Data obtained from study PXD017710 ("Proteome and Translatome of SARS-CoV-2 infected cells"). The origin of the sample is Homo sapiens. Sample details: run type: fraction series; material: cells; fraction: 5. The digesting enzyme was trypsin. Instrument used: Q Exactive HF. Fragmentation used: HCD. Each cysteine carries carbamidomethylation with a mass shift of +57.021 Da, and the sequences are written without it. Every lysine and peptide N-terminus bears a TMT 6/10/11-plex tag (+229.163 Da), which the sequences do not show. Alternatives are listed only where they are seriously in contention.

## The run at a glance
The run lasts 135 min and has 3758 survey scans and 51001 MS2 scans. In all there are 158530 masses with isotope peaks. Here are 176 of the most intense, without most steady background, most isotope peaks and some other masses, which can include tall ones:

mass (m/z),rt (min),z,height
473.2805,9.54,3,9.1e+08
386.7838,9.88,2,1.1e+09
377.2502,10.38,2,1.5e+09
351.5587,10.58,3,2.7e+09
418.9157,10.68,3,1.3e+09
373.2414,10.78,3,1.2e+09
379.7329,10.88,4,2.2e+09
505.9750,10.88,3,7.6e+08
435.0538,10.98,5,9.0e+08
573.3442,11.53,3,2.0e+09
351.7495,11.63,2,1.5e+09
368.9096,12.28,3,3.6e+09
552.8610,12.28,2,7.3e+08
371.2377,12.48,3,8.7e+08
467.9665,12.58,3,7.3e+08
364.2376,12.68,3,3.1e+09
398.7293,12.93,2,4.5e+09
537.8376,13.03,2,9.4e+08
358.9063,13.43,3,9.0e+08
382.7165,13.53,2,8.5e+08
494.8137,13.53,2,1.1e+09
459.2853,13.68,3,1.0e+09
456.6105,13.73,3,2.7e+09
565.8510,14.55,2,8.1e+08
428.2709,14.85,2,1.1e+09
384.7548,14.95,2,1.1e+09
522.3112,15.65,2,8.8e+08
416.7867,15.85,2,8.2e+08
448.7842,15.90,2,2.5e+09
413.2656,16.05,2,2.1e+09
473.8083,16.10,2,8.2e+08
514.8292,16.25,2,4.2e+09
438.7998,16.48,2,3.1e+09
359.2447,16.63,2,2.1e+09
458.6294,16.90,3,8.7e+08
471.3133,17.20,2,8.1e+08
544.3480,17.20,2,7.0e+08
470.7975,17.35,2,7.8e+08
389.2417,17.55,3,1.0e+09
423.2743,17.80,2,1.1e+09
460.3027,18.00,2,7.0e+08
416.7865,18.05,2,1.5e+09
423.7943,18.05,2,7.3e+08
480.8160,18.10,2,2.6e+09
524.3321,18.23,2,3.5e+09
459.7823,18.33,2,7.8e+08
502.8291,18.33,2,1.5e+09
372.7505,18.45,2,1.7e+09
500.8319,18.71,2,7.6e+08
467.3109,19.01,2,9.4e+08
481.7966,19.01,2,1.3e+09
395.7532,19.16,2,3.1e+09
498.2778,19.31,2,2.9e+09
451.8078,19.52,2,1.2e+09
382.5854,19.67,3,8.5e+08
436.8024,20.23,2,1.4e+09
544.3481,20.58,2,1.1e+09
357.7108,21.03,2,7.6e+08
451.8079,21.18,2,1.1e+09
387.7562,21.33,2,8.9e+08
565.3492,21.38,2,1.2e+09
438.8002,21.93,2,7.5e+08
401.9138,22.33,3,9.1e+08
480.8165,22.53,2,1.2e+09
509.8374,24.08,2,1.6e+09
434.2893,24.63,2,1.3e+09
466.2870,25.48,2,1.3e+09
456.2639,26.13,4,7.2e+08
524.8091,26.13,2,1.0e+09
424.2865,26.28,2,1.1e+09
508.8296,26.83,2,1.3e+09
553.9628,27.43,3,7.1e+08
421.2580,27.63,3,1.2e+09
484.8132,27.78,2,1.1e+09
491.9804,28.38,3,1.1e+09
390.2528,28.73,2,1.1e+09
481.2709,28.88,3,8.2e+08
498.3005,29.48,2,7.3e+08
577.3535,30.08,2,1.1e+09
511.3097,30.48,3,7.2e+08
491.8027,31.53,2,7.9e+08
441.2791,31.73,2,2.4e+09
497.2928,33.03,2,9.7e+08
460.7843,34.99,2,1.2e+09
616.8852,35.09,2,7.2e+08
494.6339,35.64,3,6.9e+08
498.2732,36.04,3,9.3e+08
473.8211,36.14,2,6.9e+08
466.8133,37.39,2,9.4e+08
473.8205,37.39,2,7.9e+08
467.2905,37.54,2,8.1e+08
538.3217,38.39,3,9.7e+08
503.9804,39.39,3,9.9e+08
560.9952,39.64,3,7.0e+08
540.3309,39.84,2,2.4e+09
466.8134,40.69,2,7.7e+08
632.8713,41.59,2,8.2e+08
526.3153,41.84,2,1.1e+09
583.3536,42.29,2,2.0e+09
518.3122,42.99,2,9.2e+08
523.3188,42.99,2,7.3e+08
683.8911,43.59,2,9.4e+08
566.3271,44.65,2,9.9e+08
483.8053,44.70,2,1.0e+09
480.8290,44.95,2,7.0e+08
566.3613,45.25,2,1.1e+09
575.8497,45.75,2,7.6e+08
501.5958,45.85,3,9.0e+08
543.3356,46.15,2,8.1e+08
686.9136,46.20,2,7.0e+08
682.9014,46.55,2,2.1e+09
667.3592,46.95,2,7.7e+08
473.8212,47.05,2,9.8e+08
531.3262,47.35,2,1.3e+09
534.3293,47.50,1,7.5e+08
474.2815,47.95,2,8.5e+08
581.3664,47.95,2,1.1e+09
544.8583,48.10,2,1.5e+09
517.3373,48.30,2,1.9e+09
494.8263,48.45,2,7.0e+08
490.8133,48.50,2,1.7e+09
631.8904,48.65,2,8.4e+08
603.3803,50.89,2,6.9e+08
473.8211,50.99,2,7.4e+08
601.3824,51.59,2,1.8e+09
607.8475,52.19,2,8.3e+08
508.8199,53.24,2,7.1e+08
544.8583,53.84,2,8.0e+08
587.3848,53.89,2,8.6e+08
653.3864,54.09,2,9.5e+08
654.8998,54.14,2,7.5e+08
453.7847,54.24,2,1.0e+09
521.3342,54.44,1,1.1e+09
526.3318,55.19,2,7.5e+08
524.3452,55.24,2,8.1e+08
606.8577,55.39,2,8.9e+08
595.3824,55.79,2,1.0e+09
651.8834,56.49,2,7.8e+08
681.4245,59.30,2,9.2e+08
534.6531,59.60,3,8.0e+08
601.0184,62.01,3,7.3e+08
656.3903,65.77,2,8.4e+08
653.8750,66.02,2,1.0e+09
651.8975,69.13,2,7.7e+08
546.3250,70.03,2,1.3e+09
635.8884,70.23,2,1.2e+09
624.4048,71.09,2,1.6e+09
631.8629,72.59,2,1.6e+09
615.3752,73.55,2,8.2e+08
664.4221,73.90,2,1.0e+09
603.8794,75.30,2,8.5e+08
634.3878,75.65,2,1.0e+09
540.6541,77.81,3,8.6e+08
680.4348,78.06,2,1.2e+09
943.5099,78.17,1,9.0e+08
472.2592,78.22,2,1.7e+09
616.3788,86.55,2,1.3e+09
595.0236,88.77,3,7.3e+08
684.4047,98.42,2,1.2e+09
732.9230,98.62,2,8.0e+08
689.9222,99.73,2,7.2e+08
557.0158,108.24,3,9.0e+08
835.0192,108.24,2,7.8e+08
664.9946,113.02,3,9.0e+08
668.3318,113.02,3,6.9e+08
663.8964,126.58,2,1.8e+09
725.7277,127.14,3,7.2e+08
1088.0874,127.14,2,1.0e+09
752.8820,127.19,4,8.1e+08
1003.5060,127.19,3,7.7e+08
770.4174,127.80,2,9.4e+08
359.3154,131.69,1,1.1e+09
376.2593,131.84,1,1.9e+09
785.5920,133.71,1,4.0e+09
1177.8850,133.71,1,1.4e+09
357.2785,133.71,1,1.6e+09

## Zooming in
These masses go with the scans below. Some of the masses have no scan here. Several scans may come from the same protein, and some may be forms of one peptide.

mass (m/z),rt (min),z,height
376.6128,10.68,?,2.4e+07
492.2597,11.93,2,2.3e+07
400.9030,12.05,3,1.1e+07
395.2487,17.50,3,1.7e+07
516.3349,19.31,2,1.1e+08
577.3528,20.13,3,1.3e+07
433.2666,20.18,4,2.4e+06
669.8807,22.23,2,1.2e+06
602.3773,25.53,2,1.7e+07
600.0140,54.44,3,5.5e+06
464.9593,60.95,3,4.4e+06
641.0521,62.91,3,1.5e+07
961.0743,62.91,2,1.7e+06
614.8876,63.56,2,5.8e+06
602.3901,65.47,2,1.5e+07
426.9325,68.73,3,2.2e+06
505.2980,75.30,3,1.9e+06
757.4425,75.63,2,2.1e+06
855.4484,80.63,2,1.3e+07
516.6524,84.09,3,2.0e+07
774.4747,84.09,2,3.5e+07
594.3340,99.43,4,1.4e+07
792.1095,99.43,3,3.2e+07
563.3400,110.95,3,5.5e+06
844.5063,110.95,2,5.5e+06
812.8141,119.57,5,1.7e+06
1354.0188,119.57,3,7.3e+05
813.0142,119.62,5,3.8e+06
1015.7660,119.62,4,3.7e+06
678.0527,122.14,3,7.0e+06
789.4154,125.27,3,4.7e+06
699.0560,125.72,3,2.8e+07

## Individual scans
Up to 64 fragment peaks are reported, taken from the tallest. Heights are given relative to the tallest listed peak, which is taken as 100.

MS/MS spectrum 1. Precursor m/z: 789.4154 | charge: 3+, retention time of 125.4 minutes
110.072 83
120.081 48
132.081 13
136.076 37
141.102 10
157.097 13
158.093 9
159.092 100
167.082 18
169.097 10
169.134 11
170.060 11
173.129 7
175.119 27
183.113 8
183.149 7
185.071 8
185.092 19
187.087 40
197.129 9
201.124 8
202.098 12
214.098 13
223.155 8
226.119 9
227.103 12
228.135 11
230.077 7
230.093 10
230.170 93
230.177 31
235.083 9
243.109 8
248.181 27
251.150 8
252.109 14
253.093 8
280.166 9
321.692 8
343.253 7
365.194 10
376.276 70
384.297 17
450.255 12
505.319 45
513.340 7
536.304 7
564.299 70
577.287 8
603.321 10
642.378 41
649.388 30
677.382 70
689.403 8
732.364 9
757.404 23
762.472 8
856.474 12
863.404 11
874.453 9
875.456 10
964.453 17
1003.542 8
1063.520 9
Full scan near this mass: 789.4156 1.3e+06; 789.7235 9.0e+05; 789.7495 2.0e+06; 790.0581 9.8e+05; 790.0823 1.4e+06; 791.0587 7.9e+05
Assigned peaks: Y immonium (136.076); y1-NH3 (158.093); y1 (175.119); cleaved tag (230.170); b2 (450.255); a3 (536.304); b3 (564.299); y5 (603.321); a4 (649.388); b4 (677.382); y6 (732.364); y7 (863.404); y8 (964.453); y9 (1063.520)
Potential peptides:
* GYNLLPSITDVTMENNLSR - 99%
Source protein: Huntingtin (HTT, P42858)

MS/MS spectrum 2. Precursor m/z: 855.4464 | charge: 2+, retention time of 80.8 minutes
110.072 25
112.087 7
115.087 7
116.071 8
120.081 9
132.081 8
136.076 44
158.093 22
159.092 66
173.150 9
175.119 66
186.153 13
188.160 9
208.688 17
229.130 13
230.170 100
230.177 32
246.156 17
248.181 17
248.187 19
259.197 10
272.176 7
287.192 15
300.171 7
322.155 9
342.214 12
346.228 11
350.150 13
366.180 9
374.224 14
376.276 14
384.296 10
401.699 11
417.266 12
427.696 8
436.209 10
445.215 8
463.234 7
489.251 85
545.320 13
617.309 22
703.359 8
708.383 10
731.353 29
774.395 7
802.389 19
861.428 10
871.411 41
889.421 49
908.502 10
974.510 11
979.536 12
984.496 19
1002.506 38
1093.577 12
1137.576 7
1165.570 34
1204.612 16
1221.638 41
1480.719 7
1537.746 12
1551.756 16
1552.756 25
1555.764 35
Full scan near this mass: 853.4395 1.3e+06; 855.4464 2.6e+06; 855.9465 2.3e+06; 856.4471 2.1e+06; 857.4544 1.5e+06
Assigned peaks: R-NH3 immonium (112.087); Y immonium (136.076); y1-NH3 (158.093); W immonium (159.092); y1 (175.119); y2-NH3 (229.130); cleaved tag (230.170); y2 (246.156); a1 (259.197); internal WL-CO (272.176); b1 (287.192); internal WL (300.171); internal YW-CO (322.155); y3-NH3 (342.214); a2 (346.228); internal YW (350.150); b2 (374.224); internal LYW (463.234); b3 (489.251); y4 (545.320); b4 (617.309); a5 (703.359); y5 (708.383); b5 (731.353); a6 (774.395); b6 (802.389); a7 (861.428); b7-H2O (871.411); b7 (889.421); y7 (908.502); a8 (974.510); y8 (979.536); b8-H2O (984.496); b8 (1002.506); y9 (1093.577); a9 (1137.576); b9 (1165.570); y10-NH3 (1204.612); y10 (1221.638)
Potential peptides:
* GSDQNASLYWLAR - 99%
Source protein: ATPase WRNIP1 (WRNIP1, Q96S55)

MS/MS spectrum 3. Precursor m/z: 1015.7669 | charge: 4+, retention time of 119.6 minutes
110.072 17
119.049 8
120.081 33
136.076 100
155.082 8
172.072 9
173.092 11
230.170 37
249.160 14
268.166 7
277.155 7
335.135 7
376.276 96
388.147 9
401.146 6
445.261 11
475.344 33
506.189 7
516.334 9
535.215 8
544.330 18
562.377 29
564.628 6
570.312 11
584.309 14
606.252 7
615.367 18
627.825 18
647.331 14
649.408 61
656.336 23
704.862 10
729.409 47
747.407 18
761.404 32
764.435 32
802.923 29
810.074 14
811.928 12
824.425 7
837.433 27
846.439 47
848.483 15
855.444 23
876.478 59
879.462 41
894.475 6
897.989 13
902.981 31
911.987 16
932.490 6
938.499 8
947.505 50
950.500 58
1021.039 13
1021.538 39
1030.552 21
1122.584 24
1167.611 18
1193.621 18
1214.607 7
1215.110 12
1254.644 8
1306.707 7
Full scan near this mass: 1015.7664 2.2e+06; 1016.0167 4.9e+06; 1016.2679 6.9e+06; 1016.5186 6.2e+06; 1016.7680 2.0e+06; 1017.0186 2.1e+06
Assigned peaks: H immonium (110.072); F immonium (120.081); Y immonium (136.076); internal PG (155.082); internal NG (172.072); internal AT (173.092); cleaved tag (230.170); internal YL-CO (249.160); internal GPI (268.166); internal YL (277.155); internal NGY (335.135); y1 (376.276); internal SENG (388.147); b2 (445.261); y2 (475.344); a3 (516.334); b3 (544.330); y3 (562.377); b9++ (584.309); b4 (615.367); b10++ (627.825); b11-H2O++ (647.331); y4 (649.408); b11++ (656.336); b12++ (704.862); b5 (729.409); y5-NH3 (747.407); b13++ (761.404); y5 (764.435); b14-H2O++ (802.923); b14++ (811.928); b15-H2O++ (846.439); a6 (848.483); b15++ (855.444); b6 (876.478); y6 (879.462); b16-H2O++ (902.981); b16++ (911.987); y7-H2O (932.490); b17-H2O++ (938.499); b17++ (947.505); y7 (950.500); b18++ (1021.039); y8 (1021.538); b8 (1030.552); y9 (1122.584); b9 (1167.611); y10 (1193.621); b22++ (1214.607); b22++ 13C (1215.110); b10 (1254.644); y11 (1306.707)
Potential peptides:
* TNVANFPGHSGPITSIAFSENGYYLATAADDSSVK - 99%
Source protein: Pre-mRNA-processing factor 19 (PRPF19, Q9UMS4)

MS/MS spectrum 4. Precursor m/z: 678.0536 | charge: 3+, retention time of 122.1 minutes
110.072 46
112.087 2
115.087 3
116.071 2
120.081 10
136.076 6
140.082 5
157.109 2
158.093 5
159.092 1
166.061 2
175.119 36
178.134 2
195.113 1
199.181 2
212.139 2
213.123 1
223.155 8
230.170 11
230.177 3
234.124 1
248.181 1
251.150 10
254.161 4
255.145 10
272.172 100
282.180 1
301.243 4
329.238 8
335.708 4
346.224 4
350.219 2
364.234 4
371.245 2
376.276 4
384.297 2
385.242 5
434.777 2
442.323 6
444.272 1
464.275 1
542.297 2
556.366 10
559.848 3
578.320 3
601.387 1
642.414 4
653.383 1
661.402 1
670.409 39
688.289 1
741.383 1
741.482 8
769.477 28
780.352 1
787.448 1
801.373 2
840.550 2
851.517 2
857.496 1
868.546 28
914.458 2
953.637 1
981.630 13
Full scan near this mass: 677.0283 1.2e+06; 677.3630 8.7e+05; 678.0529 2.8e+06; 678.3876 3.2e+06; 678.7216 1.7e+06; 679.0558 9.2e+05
Assigned peaks: H immonium (110.072); R-NH3 immonium (112.087); y1-H2O (157.109); y1-NH3 (158.093); y1 (175.119); internal IH-CO (223.155); cleaved tag (230.170); internal IH (251.150); y2-H2O (254.161); y2-NH3 (255.145); y2 (272.172); a1 (301.243); b1 (329.238); internal VIH (350.219); internal IHL (364.234); b2 (442.323); b3 (556.366); b8++ (559.848); a4 (642.414); b4-NH3 (653.383); b4 (670.409); y6 (688.289); a5 (741.482); b5 (769.477); y7 (801.373); a6 (840.550); b6-NH3 (851.517); b6 (868.546); y8 (914.458); a7 (953.637); b7 (981.630)
Potential peptides:
* VLNNVVIHLLGDEDPR - 99%
Source protein: Huntingtin (HTT, P42858)

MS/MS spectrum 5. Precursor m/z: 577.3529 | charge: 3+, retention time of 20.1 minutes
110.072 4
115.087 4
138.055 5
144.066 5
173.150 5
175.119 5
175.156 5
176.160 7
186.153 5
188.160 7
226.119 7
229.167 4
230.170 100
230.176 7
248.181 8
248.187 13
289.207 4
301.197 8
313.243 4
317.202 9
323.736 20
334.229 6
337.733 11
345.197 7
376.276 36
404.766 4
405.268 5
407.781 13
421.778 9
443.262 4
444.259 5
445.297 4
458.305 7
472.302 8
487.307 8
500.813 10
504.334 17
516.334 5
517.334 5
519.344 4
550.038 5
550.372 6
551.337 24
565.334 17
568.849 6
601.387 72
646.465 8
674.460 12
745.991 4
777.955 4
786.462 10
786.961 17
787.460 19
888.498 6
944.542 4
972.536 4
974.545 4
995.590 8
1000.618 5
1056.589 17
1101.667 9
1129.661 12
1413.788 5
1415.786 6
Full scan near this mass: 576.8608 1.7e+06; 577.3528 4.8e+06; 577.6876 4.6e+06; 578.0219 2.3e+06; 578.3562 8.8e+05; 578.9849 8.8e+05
Assigned peaks: internal PQ (226.119); cleaved tag (230.170); a1 (289.207); y3++ (301.197); b1 (317.202); b2++ (337.733); y1 (376.276); b4++ (421.778); b5++ (472.302); y2-NH3 (487.307); b6++ (500.813); y2 (504.334); b7++ (565.334); y3 (601.387); a2 (646.465); b2 (674.460); y6 (888.498); b6 (1000.618); y8 (1056.589); a7 (1101.667); b7 (1129.661)
Potential peptides:
* SKPATGEPQK - 99%
Source protein: RNA-binding protein 28 (RBM28, Q9NW13)

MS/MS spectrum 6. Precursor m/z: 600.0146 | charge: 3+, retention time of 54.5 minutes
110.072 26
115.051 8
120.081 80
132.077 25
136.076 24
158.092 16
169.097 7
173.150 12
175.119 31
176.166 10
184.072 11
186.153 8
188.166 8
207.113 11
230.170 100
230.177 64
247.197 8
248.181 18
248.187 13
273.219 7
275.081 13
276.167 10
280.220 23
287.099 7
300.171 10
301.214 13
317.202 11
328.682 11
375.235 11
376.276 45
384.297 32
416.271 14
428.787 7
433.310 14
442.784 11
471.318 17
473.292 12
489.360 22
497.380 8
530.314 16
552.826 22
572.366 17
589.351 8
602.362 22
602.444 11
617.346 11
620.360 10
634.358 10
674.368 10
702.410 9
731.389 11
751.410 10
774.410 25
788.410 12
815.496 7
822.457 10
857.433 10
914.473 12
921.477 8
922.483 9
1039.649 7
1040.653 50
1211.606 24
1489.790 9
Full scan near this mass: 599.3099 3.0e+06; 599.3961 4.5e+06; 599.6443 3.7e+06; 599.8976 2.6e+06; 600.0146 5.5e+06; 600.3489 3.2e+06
Assigned peaks: Y immonium (136.076); y1-NH3 (158.092); y1 (175.119); cleaved tag (230.170); b4++ (442.784); b6++ (552.826); b7++ (634.358); y7 (751.410); y8 (914.473); y11 (1211.606)
Potential peptides:
* KPAEYGYVSLGR - 90%
Source protein: CCAAT/enhancer-binding protein beta (CEBPB, P17676)

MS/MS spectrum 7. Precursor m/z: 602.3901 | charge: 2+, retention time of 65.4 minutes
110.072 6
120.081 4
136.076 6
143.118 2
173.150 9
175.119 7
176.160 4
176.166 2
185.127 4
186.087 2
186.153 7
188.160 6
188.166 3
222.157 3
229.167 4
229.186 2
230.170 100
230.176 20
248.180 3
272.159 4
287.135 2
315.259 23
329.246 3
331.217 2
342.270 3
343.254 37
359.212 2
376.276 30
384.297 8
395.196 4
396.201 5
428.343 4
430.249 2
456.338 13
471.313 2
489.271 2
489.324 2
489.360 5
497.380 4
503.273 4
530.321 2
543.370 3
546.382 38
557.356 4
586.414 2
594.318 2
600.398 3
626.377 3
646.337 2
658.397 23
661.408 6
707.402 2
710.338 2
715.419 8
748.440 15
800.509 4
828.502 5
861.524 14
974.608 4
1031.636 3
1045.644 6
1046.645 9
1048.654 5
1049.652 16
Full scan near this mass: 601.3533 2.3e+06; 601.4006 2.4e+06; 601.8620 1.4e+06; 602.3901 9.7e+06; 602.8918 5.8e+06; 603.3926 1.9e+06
Assigned peaks: cleaved tag (230.170); a1 (315.259); b1 (343.254); y1 (376.276); a2 (428.343); b2 (456.338); y2 (489.360); b3 (543.370); y3 (546.382); b4 (658.397); y4 (661.408); b5 (715.419); y5 (748.440); a6 (800.509); b6 (828.502); y6 (861.524)
Potential peptides:
* IISDGLK - 95%
Source protein: DNA-directed RNA polymerase II subunit RPB2 (POLR2B, P30876) (or a close relative)

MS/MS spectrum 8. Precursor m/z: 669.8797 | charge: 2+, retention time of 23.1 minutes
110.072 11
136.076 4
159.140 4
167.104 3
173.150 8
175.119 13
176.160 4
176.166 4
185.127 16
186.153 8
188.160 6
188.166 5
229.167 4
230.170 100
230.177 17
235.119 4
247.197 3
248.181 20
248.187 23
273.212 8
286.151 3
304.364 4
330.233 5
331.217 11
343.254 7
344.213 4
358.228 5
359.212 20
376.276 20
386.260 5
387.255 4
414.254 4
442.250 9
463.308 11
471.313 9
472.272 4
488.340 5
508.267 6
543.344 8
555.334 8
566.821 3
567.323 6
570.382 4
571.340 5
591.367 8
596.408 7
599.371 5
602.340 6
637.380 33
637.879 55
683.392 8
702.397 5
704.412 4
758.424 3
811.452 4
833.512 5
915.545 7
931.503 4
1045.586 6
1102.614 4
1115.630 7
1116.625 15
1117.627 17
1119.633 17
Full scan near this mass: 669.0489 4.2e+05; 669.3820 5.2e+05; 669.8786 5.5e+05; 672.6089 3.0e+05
Assigned peaks: no assignments
Potential peptides: unassigned

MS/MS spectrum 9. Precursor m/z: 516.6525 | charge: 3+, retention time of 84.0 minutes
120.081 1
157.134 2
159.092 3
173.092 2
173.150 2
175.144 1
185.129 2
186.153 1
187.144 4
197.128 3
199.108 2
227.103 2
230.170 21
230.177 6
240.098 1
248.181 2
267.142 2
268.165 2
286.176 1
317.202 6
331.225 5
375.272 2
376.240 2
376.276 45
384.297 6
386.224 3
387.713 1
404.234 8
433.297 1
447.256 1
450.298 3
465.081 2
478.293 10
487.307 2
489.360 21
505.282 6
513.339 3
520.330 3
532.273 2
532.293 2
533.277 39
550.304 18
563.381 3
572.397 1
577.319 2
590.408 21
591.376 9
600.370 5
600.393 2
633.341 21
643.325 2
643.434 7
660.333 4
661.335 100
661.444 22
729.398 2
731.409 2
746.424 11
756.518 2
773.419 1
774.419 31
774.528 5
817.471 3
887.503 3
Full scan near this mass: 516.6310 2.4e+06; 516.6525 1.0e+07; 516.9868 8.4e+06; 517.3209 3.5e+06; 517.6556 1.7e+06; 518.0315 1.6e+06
Assigned peaks: internal LA-CO (157.134); internal AT (173.092); internal LA (185.129); cleaved tag (230.170); internal LAT-H2O (268.165); internal LAT (286.176); b1 (317.202); y4++ (331.225); a2 (376.240); y1 (376.276); b2-H2O (386.224); b2 (404.234); y2 (489.360); a3 (505.282); b3 (533.277); y3-H2O (572.397); y3 (590.408); a4 (633.341); b4-H2O (643.325); y4-H2O (643.434); b4 (661.335); y4 (661.444); a5 (746.424); y5-H2O (756.518); b5 (774.419); y5 (774.528); b6 (887.503)
Potential peptides:
* SSEQILATLK - 99%
Source protein: Pre-mRNA-processing factor 19 (PRPF19, Q9UMS4)

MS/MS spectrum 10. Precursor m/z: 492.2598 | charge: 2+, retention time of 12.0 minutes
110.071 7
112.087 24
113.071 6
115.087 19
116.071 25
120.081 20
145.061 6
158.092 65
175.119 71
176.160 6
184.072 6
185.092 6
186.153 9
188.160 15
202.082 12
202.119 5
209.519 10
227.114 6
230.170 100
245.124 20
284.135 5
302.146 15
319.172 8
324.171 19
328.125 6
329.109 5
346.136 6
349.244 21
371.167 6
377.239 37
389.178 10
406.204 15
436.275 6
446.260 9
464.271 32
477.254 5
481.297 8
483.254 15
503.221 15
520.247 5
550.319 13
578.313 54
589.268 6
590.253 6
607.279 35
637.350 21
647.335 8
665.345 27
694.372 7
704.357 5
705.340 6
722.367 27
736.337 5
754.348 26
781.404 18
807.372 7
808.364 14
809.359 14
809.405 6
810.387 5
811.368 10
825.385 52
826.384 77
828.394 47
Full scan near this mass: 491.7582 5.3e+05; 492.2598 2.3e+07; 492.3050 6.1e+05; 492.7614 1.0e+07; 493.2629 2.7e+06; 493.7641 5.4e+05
Assigned peaks: R-NH3 immonium (112.087); F immonium (120.081); internal SG (145.061); y1-NH3 (158.092); y1 (175.119); internal SN-H2O (184.072); internal SN (202.082); cleaved tag (230.170); y2-NH3 (245.124); y3-NH3 (302.146); y3 (319.172); internal SNSG (346.136); a1 (349.244); b1 (377.239); y4-NH3 (389.178); y4 (406.204); a2 (436.275); b2-H2O (446.260); b2 (464.271); parent-H2O++ (483.254); y5-NH3 (503.221); y5 (520.247); a3 (550.319); b3 (578.313); y6-H2O (589.268); y6-NH3 (590.253); y6 (607.279); a4 (637.350); b4-H2O (647.335); b4 (665.345); a5 (694.372); b5-H2O (704.357); b5-NH3 (705.340); b5 (722.367); a6 (781.404); b6 (809.405)
Potential peptides:
* FSNSGSR - 99%
Source protein: Phospholipase A2, membrane associated (PLA2G2A, P14555)

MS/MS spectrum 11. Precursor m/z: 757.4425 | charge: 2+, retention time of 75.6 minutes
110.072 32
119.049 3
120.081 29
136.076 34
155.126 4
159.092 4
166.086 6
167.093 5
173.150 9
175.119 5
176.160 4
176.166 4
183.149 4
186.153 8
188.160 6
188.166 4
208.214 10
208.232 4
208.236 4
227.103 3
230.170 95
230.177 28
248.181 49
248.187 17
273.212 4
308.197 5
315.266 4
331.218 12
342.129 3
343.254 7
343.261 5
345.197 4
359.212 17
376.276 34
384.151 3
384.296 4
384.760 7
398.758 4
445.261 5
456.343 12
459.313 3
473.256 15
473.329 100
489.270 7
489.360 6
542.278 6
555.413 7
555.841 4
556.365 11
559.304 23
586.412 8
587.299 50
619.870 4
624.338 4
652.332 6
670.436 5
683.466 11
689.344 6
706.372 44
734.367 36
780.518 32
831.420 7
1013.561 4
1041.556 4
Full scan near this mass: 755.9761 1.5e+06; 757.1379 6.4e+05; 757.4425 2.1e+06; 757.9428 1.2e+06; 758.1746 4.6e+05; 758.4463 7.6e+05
Assigned peaks: F immonium (120.081); cleaved tag (230.170); internal PPL (308.197); a1 (331.218); b1 (359.212); y1 (376.276); a2 (445.261); b2 (473.256); y2 (473.329); a3 (559.304); y3 (586.412); b3 (587.299); y4 (683.466); a4 (706.372); b4 (734.367); y5 (780.518); b5 (831.420); a7 (1013.561); b7 (1041.556)
Potential peptides:
* ENNFPPLPK - 99%
Source protein: Secretory carrier-associated membrane protein 4 (SCAMP4, Q969E2)

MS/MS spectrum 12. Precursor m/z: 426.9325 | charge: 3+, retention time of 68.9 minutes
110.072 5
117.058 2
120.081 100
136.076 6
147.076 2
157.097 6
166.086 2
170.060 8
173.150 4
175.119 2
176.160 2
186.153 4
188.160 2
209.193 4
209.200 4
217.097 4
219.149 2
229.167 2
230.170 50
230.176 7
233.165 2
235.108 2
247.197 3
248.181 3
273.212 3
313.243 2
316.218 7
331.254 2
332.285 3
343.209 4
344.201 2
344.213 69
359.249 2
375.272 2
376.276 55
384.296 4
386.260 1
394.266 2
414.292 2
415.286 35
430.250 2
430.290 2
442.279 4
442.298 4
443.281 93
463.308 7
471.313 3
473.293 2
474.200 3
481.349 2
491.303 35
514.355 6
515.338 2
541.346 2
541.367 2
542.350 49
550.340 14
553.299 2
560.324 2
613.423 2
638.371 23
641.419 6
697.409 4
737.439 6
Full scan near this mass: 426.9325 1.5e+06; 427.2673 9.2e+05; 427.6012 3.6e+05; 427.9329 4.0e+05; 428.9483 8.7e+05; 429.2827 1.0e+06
Assigned peaks: F immonium (120.081); cleaved tag (230.170); a1 (316.218); b1 (344.213); y1-NH3 (359.249); y1 (376.276); a2 (415.286); b2 (443.281); y2-H2O (473.293); y2 (491.303); a3 (514.355); b3 (542.350); a4 (613.423); y3 (638.371); b4 (641.419); y4 (737.439)
Potential peptides:
* NVVVFDK - 99%
Source protein: Pre-mRNA-processing factor 19 (PRPF19, Q9UMS4) (or a close relative)

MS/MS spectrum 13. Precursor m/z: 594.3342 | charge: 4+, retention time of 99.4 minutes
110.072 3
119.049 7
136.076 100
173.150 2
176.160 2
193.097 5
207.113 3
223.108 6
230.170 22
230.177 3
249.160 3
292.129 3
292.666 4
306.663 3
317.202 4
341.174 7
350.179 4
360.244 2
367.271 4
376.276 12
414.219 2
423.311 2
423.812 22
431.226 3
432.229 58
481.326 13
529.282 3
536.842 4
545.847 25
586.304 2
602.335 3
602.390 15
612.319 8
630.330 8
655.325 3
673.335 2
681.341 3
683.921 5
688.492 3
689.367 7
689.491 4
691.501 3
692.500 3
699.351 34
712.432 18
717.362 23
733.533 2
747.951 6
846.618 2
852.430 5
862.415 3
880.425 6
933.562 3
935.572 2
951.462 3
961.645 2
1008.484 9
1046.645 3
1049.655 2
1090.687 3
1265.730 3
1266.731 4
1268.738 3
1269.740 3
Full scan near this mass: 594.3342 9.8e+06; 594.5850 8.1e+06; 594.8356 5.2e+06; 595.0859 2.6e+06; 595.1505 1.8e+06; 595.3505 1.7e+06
Assigned peaks: Y immonium (136.076); cleaved tag (230.170); internal YAG (292.129); b1 (317.202); y2++ (367.271); y1 (376.276); b2-H2O (414.219); y3++ (423.812); b2 (432.229); y4++ (481.326); b3 (529.282); y5-H2O++ (536.842); y5++ (545.847); a4 (602.335); y6++ (602.390); b4-H2O (612.319); b4 (630.330); y7++ (683.921); a5 (689.367); b5-H2O (699.351); y8++ (712.432); b5 (717.362); y2 (733.533); y9++ (747.951); y3 (846.618); a6 (852.430); b6-H2O (862.415); b6 (880.425); b7 (951.462); y4 (961.645); b8 (1008.484); y5 (1090.687)
Potential peptides:
* SDPTSYAGYIEDLKK - 99%
Source protein: Sodium/potassium-transporting ATPase subunit beta-3 (ATP1B3, P54709)

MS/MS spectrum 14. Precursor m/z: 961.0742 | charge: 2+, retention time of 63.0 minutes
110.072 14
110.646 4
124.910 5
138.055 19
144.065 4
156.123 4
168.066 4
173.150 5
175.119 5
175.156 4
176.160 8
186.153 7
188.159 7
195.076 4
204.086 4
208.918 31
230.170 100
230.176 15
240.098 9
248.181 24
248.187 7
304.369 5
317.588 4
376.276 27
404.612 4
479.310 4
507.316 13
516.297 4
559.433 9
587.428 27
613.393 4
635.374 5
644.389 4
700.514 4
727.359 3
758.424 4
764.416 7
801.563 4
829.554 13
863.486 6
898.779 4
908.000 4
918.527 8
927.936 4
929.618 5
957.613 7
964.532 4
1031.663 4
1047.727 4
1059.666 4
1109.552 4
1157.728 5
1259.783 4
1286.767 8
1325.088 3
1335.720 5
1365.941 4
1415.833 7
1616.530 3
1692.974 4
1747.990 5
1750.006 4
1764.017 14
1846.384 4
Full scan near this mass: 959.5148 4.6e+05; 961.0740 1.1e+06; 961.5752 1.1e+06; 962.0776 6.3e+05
Assigned peaks: cleaved tag (230.170); y1 (376.276); y2 (507.316); a1 (559.433); b1 (587.428); y3 (635.374); b2 (700.514); y4 (764.416); a3 (801.563); b3 (829.554); y5 (863.486); a4 (929.618); b4 (957.613); y6 (964.532); b6 (1157.728); b7 (1286.767)
Potential peptides:
* KLEQTVEQMK - 99%
Source protein: Calcium-binding and coiled-coil domain-containing protein 2 (CALCOCO2, Q13137)

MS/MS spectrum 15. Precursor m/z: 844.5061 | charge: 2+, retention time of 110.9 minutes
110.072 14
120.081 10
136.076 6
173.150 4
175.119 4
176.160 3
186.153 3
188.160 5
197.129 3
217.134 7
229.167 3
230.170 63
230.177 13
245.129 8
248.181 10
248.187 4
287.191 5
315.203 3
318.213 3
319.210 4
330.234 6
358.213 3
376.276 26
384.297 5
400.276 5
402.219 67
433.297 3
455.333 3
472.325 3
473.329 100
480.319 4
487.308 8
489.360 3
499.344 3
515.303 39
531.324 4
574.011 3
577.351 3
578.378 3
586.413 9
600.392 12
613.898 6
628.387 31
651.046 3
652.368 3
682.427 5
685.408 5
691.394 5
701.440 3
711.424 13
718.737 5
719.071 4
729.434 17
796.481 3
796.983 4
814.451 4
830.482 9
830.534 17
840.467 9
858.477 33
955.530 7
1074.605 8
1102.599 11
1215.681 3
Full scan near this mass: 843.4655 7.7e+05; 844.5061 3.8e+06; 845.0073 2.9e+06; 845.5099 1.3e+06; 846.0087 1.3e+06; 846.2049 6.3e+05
Assigned peaks: F immonium (120.081); internal PF-CO (217.134); cleaved tag (230.170); internal PF (245.129); b1 (287.191); internal PFL (358.213); y1 (376.276); b2 (402.219); y2 (473.329); a3 (487.308); b3 (515.303); y3 (586.413); a4 (600.392); b4 (628.387); a5 (701.440); b5-H2O (711.424); b5 (729.434); a6 (830.482); y5 (830.534); b6-H2O (840.467); b6 (858.477); b7 (955.530); a8 (1074.605); b8 (1102.599); b9 (1215.681)
Potential peptides:
* GDLITEPFLPK - 99%
Source protein: UDP-galactose translocator (SLC35A2, P78381)

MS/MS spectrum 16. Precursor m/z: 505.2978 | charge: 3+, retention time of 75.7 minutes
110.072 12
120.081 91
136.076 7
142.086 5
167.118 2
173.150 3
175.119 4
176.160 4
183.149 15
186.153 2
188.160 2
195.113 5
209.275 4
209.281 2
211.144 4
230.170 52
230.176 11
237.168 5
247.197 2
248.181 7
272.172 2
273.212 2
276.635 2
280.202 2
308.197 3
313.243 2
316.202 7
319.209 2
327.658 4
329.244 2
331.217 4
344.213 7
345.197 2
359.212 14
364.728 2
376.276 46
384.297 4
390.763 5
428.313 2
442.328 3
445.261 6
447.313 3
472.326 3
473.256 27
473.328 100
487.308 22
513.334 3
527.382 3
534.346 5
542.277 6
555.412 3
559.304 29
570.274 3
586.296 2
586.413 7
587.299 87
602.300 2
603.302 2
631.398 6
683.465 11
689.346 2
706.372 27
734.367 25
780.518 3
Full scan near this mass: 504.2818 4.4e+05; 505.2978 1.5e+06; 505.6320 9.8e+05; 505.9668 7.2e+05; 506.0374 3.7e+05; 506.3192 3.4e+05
Same neutral mass as scan 11, in a different charge state and at about the same time. Shared peaks include scan 11's b2, b3, b4, y1, y2, y3, y4 and y5.
Assigned peaks: F immonium (120.081); internal PP-CO (167.118); internal PL-CO (183.149); internal PP (195.113); internal PL (211.144); cleaved tag (230.170); y2++ (237.168); internal PPL (308.197); a1 (331.217); b1 (359.212); y1 (376.276); y5++ (390.763); a2 (445.261); b2 (473.256); y2 (473.328); a3 (559.304); b3-NH3 (570.274); y3 (586.413); b3 (587.299); y4 (683.465); a4 (706.372); b4 (734.367); y5 (780.518)
Potential peptides:
* ENNFPPLPK - 99%
Source protein: Secretory carrier-associated membrane protein 4 (SCAMP4, Q969E2)

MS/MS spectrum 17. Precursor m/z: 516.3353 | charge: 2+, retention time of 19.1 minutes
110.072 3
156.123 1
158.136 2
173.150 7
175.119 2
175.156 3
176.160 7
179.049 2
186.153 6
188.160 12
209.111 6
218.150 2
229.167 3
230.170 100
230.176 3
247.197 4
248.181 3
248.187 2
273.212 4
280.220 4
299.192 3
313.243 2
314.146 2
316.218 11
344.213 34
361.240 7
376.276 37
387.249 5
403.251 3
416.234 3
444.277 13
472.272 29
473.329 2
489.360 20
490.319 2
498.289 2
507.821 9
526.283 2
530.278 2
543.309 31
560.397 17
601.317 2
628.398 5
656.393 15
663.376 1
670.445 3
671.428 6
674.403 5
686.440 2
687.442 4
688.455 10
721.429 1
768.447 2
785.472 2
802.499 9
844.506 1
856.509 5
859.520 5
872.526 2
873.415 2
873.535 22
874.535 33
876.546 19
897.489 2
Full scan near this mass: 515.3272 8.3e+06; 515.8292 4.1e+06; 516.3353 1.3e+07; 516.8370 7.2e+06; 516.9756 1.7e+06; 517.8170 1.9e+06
Assigned peaks: cleaved tag (230.170); y4++ (316.218); b2 (344.213); y1 (376.276); a4 (444.277); b4 (472.272); y2 (489.360); parent-NH3++ (507.821); b5 (543.309); y3 (560.397); a6 (628.398); b6 (656.393); y5-NH3 (671.428); y5 (688.455)
Potential peptides:
* GGGAALK - 98%
Source protein: Histone-lysine N-methyltransferase, H3 lysine-36 specific (NSD1, Q96L73)

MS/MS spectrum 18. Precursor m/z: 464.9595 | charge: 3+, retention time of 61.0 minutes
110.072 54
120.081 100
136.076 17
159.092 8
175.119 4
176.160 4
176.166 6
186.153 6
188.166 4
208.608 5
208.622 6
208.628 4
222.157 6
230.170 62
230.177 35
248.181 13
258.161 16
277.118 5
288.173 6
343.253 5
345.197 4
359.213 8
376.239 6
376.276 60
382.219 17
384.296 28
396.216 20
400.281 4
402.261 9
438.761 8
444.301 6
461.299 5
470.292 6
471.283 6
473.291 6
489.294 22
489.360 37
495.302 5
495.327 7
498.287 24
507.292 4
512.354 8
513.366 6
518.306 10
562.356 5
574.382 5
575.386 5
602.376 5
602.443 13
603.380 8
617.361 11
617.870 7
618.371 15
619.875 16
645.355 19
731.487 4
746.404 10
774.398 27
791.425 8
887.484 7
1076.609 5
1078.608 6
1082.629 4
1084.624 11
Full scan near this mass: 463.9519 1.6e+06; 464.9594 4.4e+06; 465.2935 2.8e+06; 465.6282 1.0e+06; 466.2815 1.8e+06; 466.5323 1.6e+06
Assigned peaks: F immonium (120.081); cleaved tag (230.170); b2++ (258.161); b1 (359.213); y1 (376.276); b4++ (396.216); y2 (489.360); b2-NH3 (498.287); y3 (602.443); b3-NH3 (645.355); y4 (731.487); b4-NH3 (774.398); b4 (791.425); b5-NH3 (887.484)
Potential peptides:
* ERFELLK - 99%
Source protein: RNA-binding protein 28 (RBM28, Q9NW13)

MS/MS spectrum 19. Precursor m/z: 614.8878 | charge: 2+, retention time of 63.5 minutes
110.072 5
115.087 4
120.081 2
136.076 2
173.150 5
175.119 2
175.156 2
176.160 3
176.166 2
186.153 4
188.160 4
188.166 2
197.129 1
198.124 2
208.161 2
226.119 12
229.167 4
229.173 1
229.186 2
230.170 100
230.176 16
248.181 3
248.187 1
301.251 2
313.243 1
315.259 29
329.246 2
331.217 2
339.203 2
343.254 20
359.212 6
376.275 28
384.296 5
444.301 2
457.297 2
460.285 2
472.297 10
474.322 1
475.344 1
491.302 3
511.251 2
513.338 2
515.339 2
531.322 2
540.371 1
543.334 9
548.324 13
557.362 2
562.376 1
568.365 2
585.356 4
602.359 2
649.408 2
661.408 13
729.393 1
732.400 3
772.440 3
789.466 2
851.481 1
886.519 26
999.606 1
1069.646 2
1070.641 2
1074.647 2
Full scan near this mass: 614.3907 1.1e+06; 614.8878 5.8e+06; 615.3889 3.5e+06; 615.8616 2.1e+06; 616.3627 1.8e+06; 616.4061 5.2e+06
Assigned peaks: cleaved tag (230.170); a1 (315.259); internal PQI (339.203); b1 (343.254); y1 (376.275); y2 (491.302); internal PQIGD (511.251); a3 (540.371); y3 (548.324); b3 (568.365); y4 (661.408); y5-NH3 (772.440); y5 (789.466); y6 (886.519)
Potential peptides:
* IPQIGDK - 99%
Source protein: DNA-directed RNA polymerase II subunit RPB2 (POLR2B, P30876)

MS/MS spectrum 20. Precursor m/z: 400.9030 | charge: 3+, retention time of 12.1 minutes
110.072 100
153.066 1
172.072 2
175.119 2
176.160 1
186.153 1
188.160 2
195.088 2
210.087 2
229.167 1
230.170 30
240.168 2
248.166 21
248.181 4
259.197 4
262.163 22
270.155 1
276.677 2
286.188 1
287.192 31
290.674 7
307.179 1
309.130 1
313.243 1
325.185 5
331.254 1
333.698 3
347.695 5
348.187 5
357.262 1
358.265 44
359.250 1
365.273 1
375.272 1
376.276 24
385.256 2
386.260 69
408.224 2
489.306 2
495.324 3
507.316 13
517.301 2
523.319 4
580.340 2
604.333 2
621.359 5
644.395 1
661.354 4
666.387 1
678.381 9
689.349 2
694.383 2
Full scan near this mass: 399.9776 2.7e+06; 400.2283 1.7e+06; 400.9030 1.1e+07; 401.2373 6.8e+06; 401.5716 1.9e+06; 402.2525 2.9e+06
Assigned peaks: H immonium (110.072); internal GN (172.072); internal HG (195.088); cleaved tag (230.170); a1 (259.197); b3++ (262.163); b1 (287.192); b4++ (290.674); internal HGN (309.130); b5++ (347.695); a2 (358.265); y1-NH3 (359.250); y1 (376.276); b2 (386.260); y5++ (408.224); y2-H2O (489.306); a3 (495.324); y2 (507.316); b3 (523.319); b4 (580.340); y3-NH3 (604.333); y3 (621.359); y4-NH3 (661.354); a5 (666.387); y4 (678.381); b5 (694.383)
Potential peptides:
* GVHGNMK - 99%
Source protein: RNA-binding protein 28 (RBM28, Q9NW13)

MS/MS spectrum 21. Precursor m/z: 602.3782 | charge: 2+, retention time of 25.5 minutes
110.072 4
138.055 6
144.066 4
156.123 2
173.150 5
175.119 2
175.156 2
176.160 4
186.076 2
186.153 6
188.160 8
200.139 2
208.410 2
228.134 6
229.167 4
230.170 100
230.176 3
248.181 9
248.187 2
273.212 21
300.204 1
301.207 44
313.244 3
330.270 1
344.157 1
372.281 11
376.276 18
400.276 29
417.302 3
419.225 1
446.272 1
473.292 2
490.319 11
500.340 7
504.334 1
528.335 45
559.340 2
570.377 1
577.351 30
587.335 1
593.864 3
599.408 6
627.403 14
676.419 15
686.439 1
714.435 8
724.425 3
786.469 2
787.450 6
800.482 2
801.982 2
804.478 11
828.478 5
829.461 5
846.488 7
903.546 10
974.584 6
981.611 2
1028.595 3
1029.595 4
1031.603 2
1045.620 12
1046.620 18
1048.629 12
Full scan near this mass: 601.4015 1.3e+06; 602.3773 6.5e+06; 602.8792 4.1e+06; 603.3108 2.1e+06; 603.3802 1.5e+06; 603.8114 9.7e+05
Assigned peaks: internal VQ-CO (200.139); internal VQ (228.134); cleaved tag (230.170); a1 (273.212); b1 (301.207); a2 (372.281); y1 (376.276); b2 (400.276); y2-NH3 (473.292); y2 (490.319); a3 (500.340); b3 (528.335); y3-H2O (559.340); y3 (577.351); parent-NH3++ (593.864); a4 (599.408); b4 (627.403); y4 (676.419); a5 (686.439); b5 (714.435); y5-H2O (786.469); y5-NH3 (787.450); a6 (800.482); y5 (804.478); b6 (828.478); y6 (903.546)
Potential peptides:
* AVQVSNK - 99%
Source protein: RNA-binding protein 28 (RBM28, Q9NW13)

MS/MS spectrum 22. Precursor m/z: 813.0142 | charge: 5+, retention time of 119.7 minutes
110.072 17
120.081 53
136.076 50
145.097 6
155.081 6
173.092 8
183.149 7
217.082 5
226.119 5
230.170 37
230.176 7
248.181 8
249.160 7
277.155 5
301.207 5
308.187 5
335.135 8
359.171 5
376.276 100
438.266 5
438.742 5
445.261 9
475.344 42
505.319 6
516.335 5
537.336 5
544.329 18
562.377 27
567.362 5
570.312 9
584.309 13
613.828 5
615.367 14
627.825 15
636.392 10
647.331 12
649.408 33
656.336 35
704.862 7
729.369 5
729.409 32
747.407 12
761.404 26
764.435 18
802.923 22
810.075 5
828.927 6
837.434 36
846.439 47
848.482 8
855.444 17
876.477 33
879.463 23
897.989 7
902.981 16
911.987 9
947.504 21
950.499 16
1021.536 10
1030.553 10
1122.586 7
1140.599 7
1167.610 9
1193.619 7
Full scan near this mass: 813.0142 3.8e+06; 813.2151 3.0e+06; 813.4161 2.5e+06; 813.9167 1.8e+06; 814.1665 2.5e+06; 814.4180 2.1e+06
Assigned peaks: H immonium (110.072); F immonium (120.081); Y immonium (136.076); internal AT-CO (145.097); internal PG (155.081); internal AT (173.092); internal SE (217.082); cleaved tag (230.170); internal YL-CO (249.160); internal YL (277.155); internal NGY (335.135); internal NFP (359.171); y1 (376.276); b2 (445.261); y2 (475.344); a3 (516.335); b3 (544.329); y3 (562.377); b9++ (584.309); b4 (615.367); b10++ (627.825); b11-H2O++ (647.331); y4 (649.408); b11++ (656.336); b12++ (704.862); b5 (729.409); y5-NH3 (747.407); b13++ (761.404); y5 (764.435); b14-H2O++ (802.923); b15-H2O++ (846.439); a6 (848.482); b15++ (855.444); b6 (876.477); y6 (879.463); b16-H2O++ (902.981); b16++ (911.987); b17++ (947.504); y7 (950.499); y8 (1021.536); b8 (1030.553); y9 (1122.586); b9 (1167.610); y10 (1193.619)
Potential peptides:
* TNVANFPGHSGPITSIAFSENGYYLATAADDSSVK selected as M+1 - 95%
Source protein: Pre-mRNA-processing factor 19 (PRPF19, Q9UMS4)

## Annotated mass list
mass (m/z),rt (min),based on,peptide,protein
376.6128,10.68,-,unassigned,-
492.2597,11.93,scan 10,FSNSGSR,PLA2G2A
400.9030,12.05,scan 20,GVHGNMK,RBM28
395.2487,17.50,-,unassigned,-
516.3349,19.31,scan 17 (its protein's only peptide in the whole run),GGGAALK,NSD1 (rests on one peptide)
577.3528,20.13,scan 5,SKPATGEPQK,RBM28
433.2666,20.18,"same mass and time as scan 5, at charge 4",SKPATGEPQK,RBM28
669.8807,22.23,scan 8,unassigned,-
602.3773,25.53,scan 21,AVQVSNK,RBM28
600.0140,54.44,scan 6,KPAEYGYVSLGR,CEBPB
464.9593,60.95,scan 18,ERFELLK,RBM28
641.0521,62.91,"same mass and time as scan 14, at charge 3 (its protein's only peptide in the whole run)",KLEQTVEQMK,CALCOCO2 (rests on one peptide)
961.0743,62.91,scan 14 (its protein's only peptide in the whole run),KLEQTVEQMK,CALCOCO2 (rests on one peptide)
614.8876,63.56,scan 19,IPQIGDK,POLR2B
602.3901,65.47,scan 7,IISDGLK,POLR2B (or a close relative)
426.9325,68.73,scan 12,NVVVFDK,PRPF19 (or a close relative)
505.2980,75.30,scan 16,ENNFPPLPK,SCAMP4
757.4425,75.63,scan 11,ENNFPPLPK,SCAMP4
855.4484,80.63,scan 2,GSDQNASLYWLAR,WRNIP1
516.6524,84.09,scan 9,SSEQILATLK,PRPF19
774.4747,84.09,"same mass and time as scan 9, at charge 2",SSEQILATLK,PRPF19
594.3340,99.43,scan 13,SDPTSYAGYIEDLKK,ATP1B3
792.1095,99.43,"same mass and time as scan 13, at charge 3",SDPTSYAGYIEDLKK,ATP1B3
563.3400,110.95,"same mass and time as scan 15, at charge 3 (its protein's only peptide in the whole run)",GDLITEPFLPK,SLC35A2 (rests on one peptide)
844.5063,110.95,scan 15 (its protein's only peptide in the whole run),GDLITEPFLPK,SLC35A2 (rests on one peptide)
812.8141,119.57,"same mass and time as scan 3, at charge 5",TNVANFPGHSGPITSIAFSENGYYLATAADDSSVK,PRPF19
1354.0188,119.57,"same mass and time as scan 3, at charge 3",TNVANFPGHSGPITSIAFSENGYYLATAADDSSVK,PRPF19
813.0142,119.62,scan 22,TNVANFPGHSGPITSIAFSENGYYLATAADDSSVK selected as M+1,PRPF19
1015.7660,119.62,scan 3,TNVANFPGHSGPITSIAFSENGYYLATAADDSSVK,PRPF19
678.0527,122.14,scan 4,VLNNVVIHLLGDEDPR,HTT
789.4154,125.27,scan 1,GYNLLPSITDVTMENNLSR,HTT
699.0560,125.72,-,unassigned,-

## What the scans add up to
- Scans 1 and 4: 2 peptides of Huntingtin (HTT, P42858). These scans cover residues 907-922 and 986-1004 of its 3142 residues.
- Scans 3, 9, 12 and 22: 3 peptides of Pre-mRNA-processing factor 19 (PRPF19, Q9UMS4). These scans cover residues 245-261 and 383-417 of its 504 residues. 1 of the peptides could also come from a close relative.
- Scans 5, 18, 20 and 21: 4 peptides of RNA-binding protein 28 (RBM28, Q9NW13). These scans cover residues 316-322, 467-473, 530-536 and 601-610 of its 759 residues.
- Scans 7 and 19: 2 peptides of DNA-directed RNA polymerase II subunit RPB2 (POLR2B, P30876). These scans cover residues 439-445 and 928-934 of its 1174 residues. 1 of the peptides could also come from a close relative.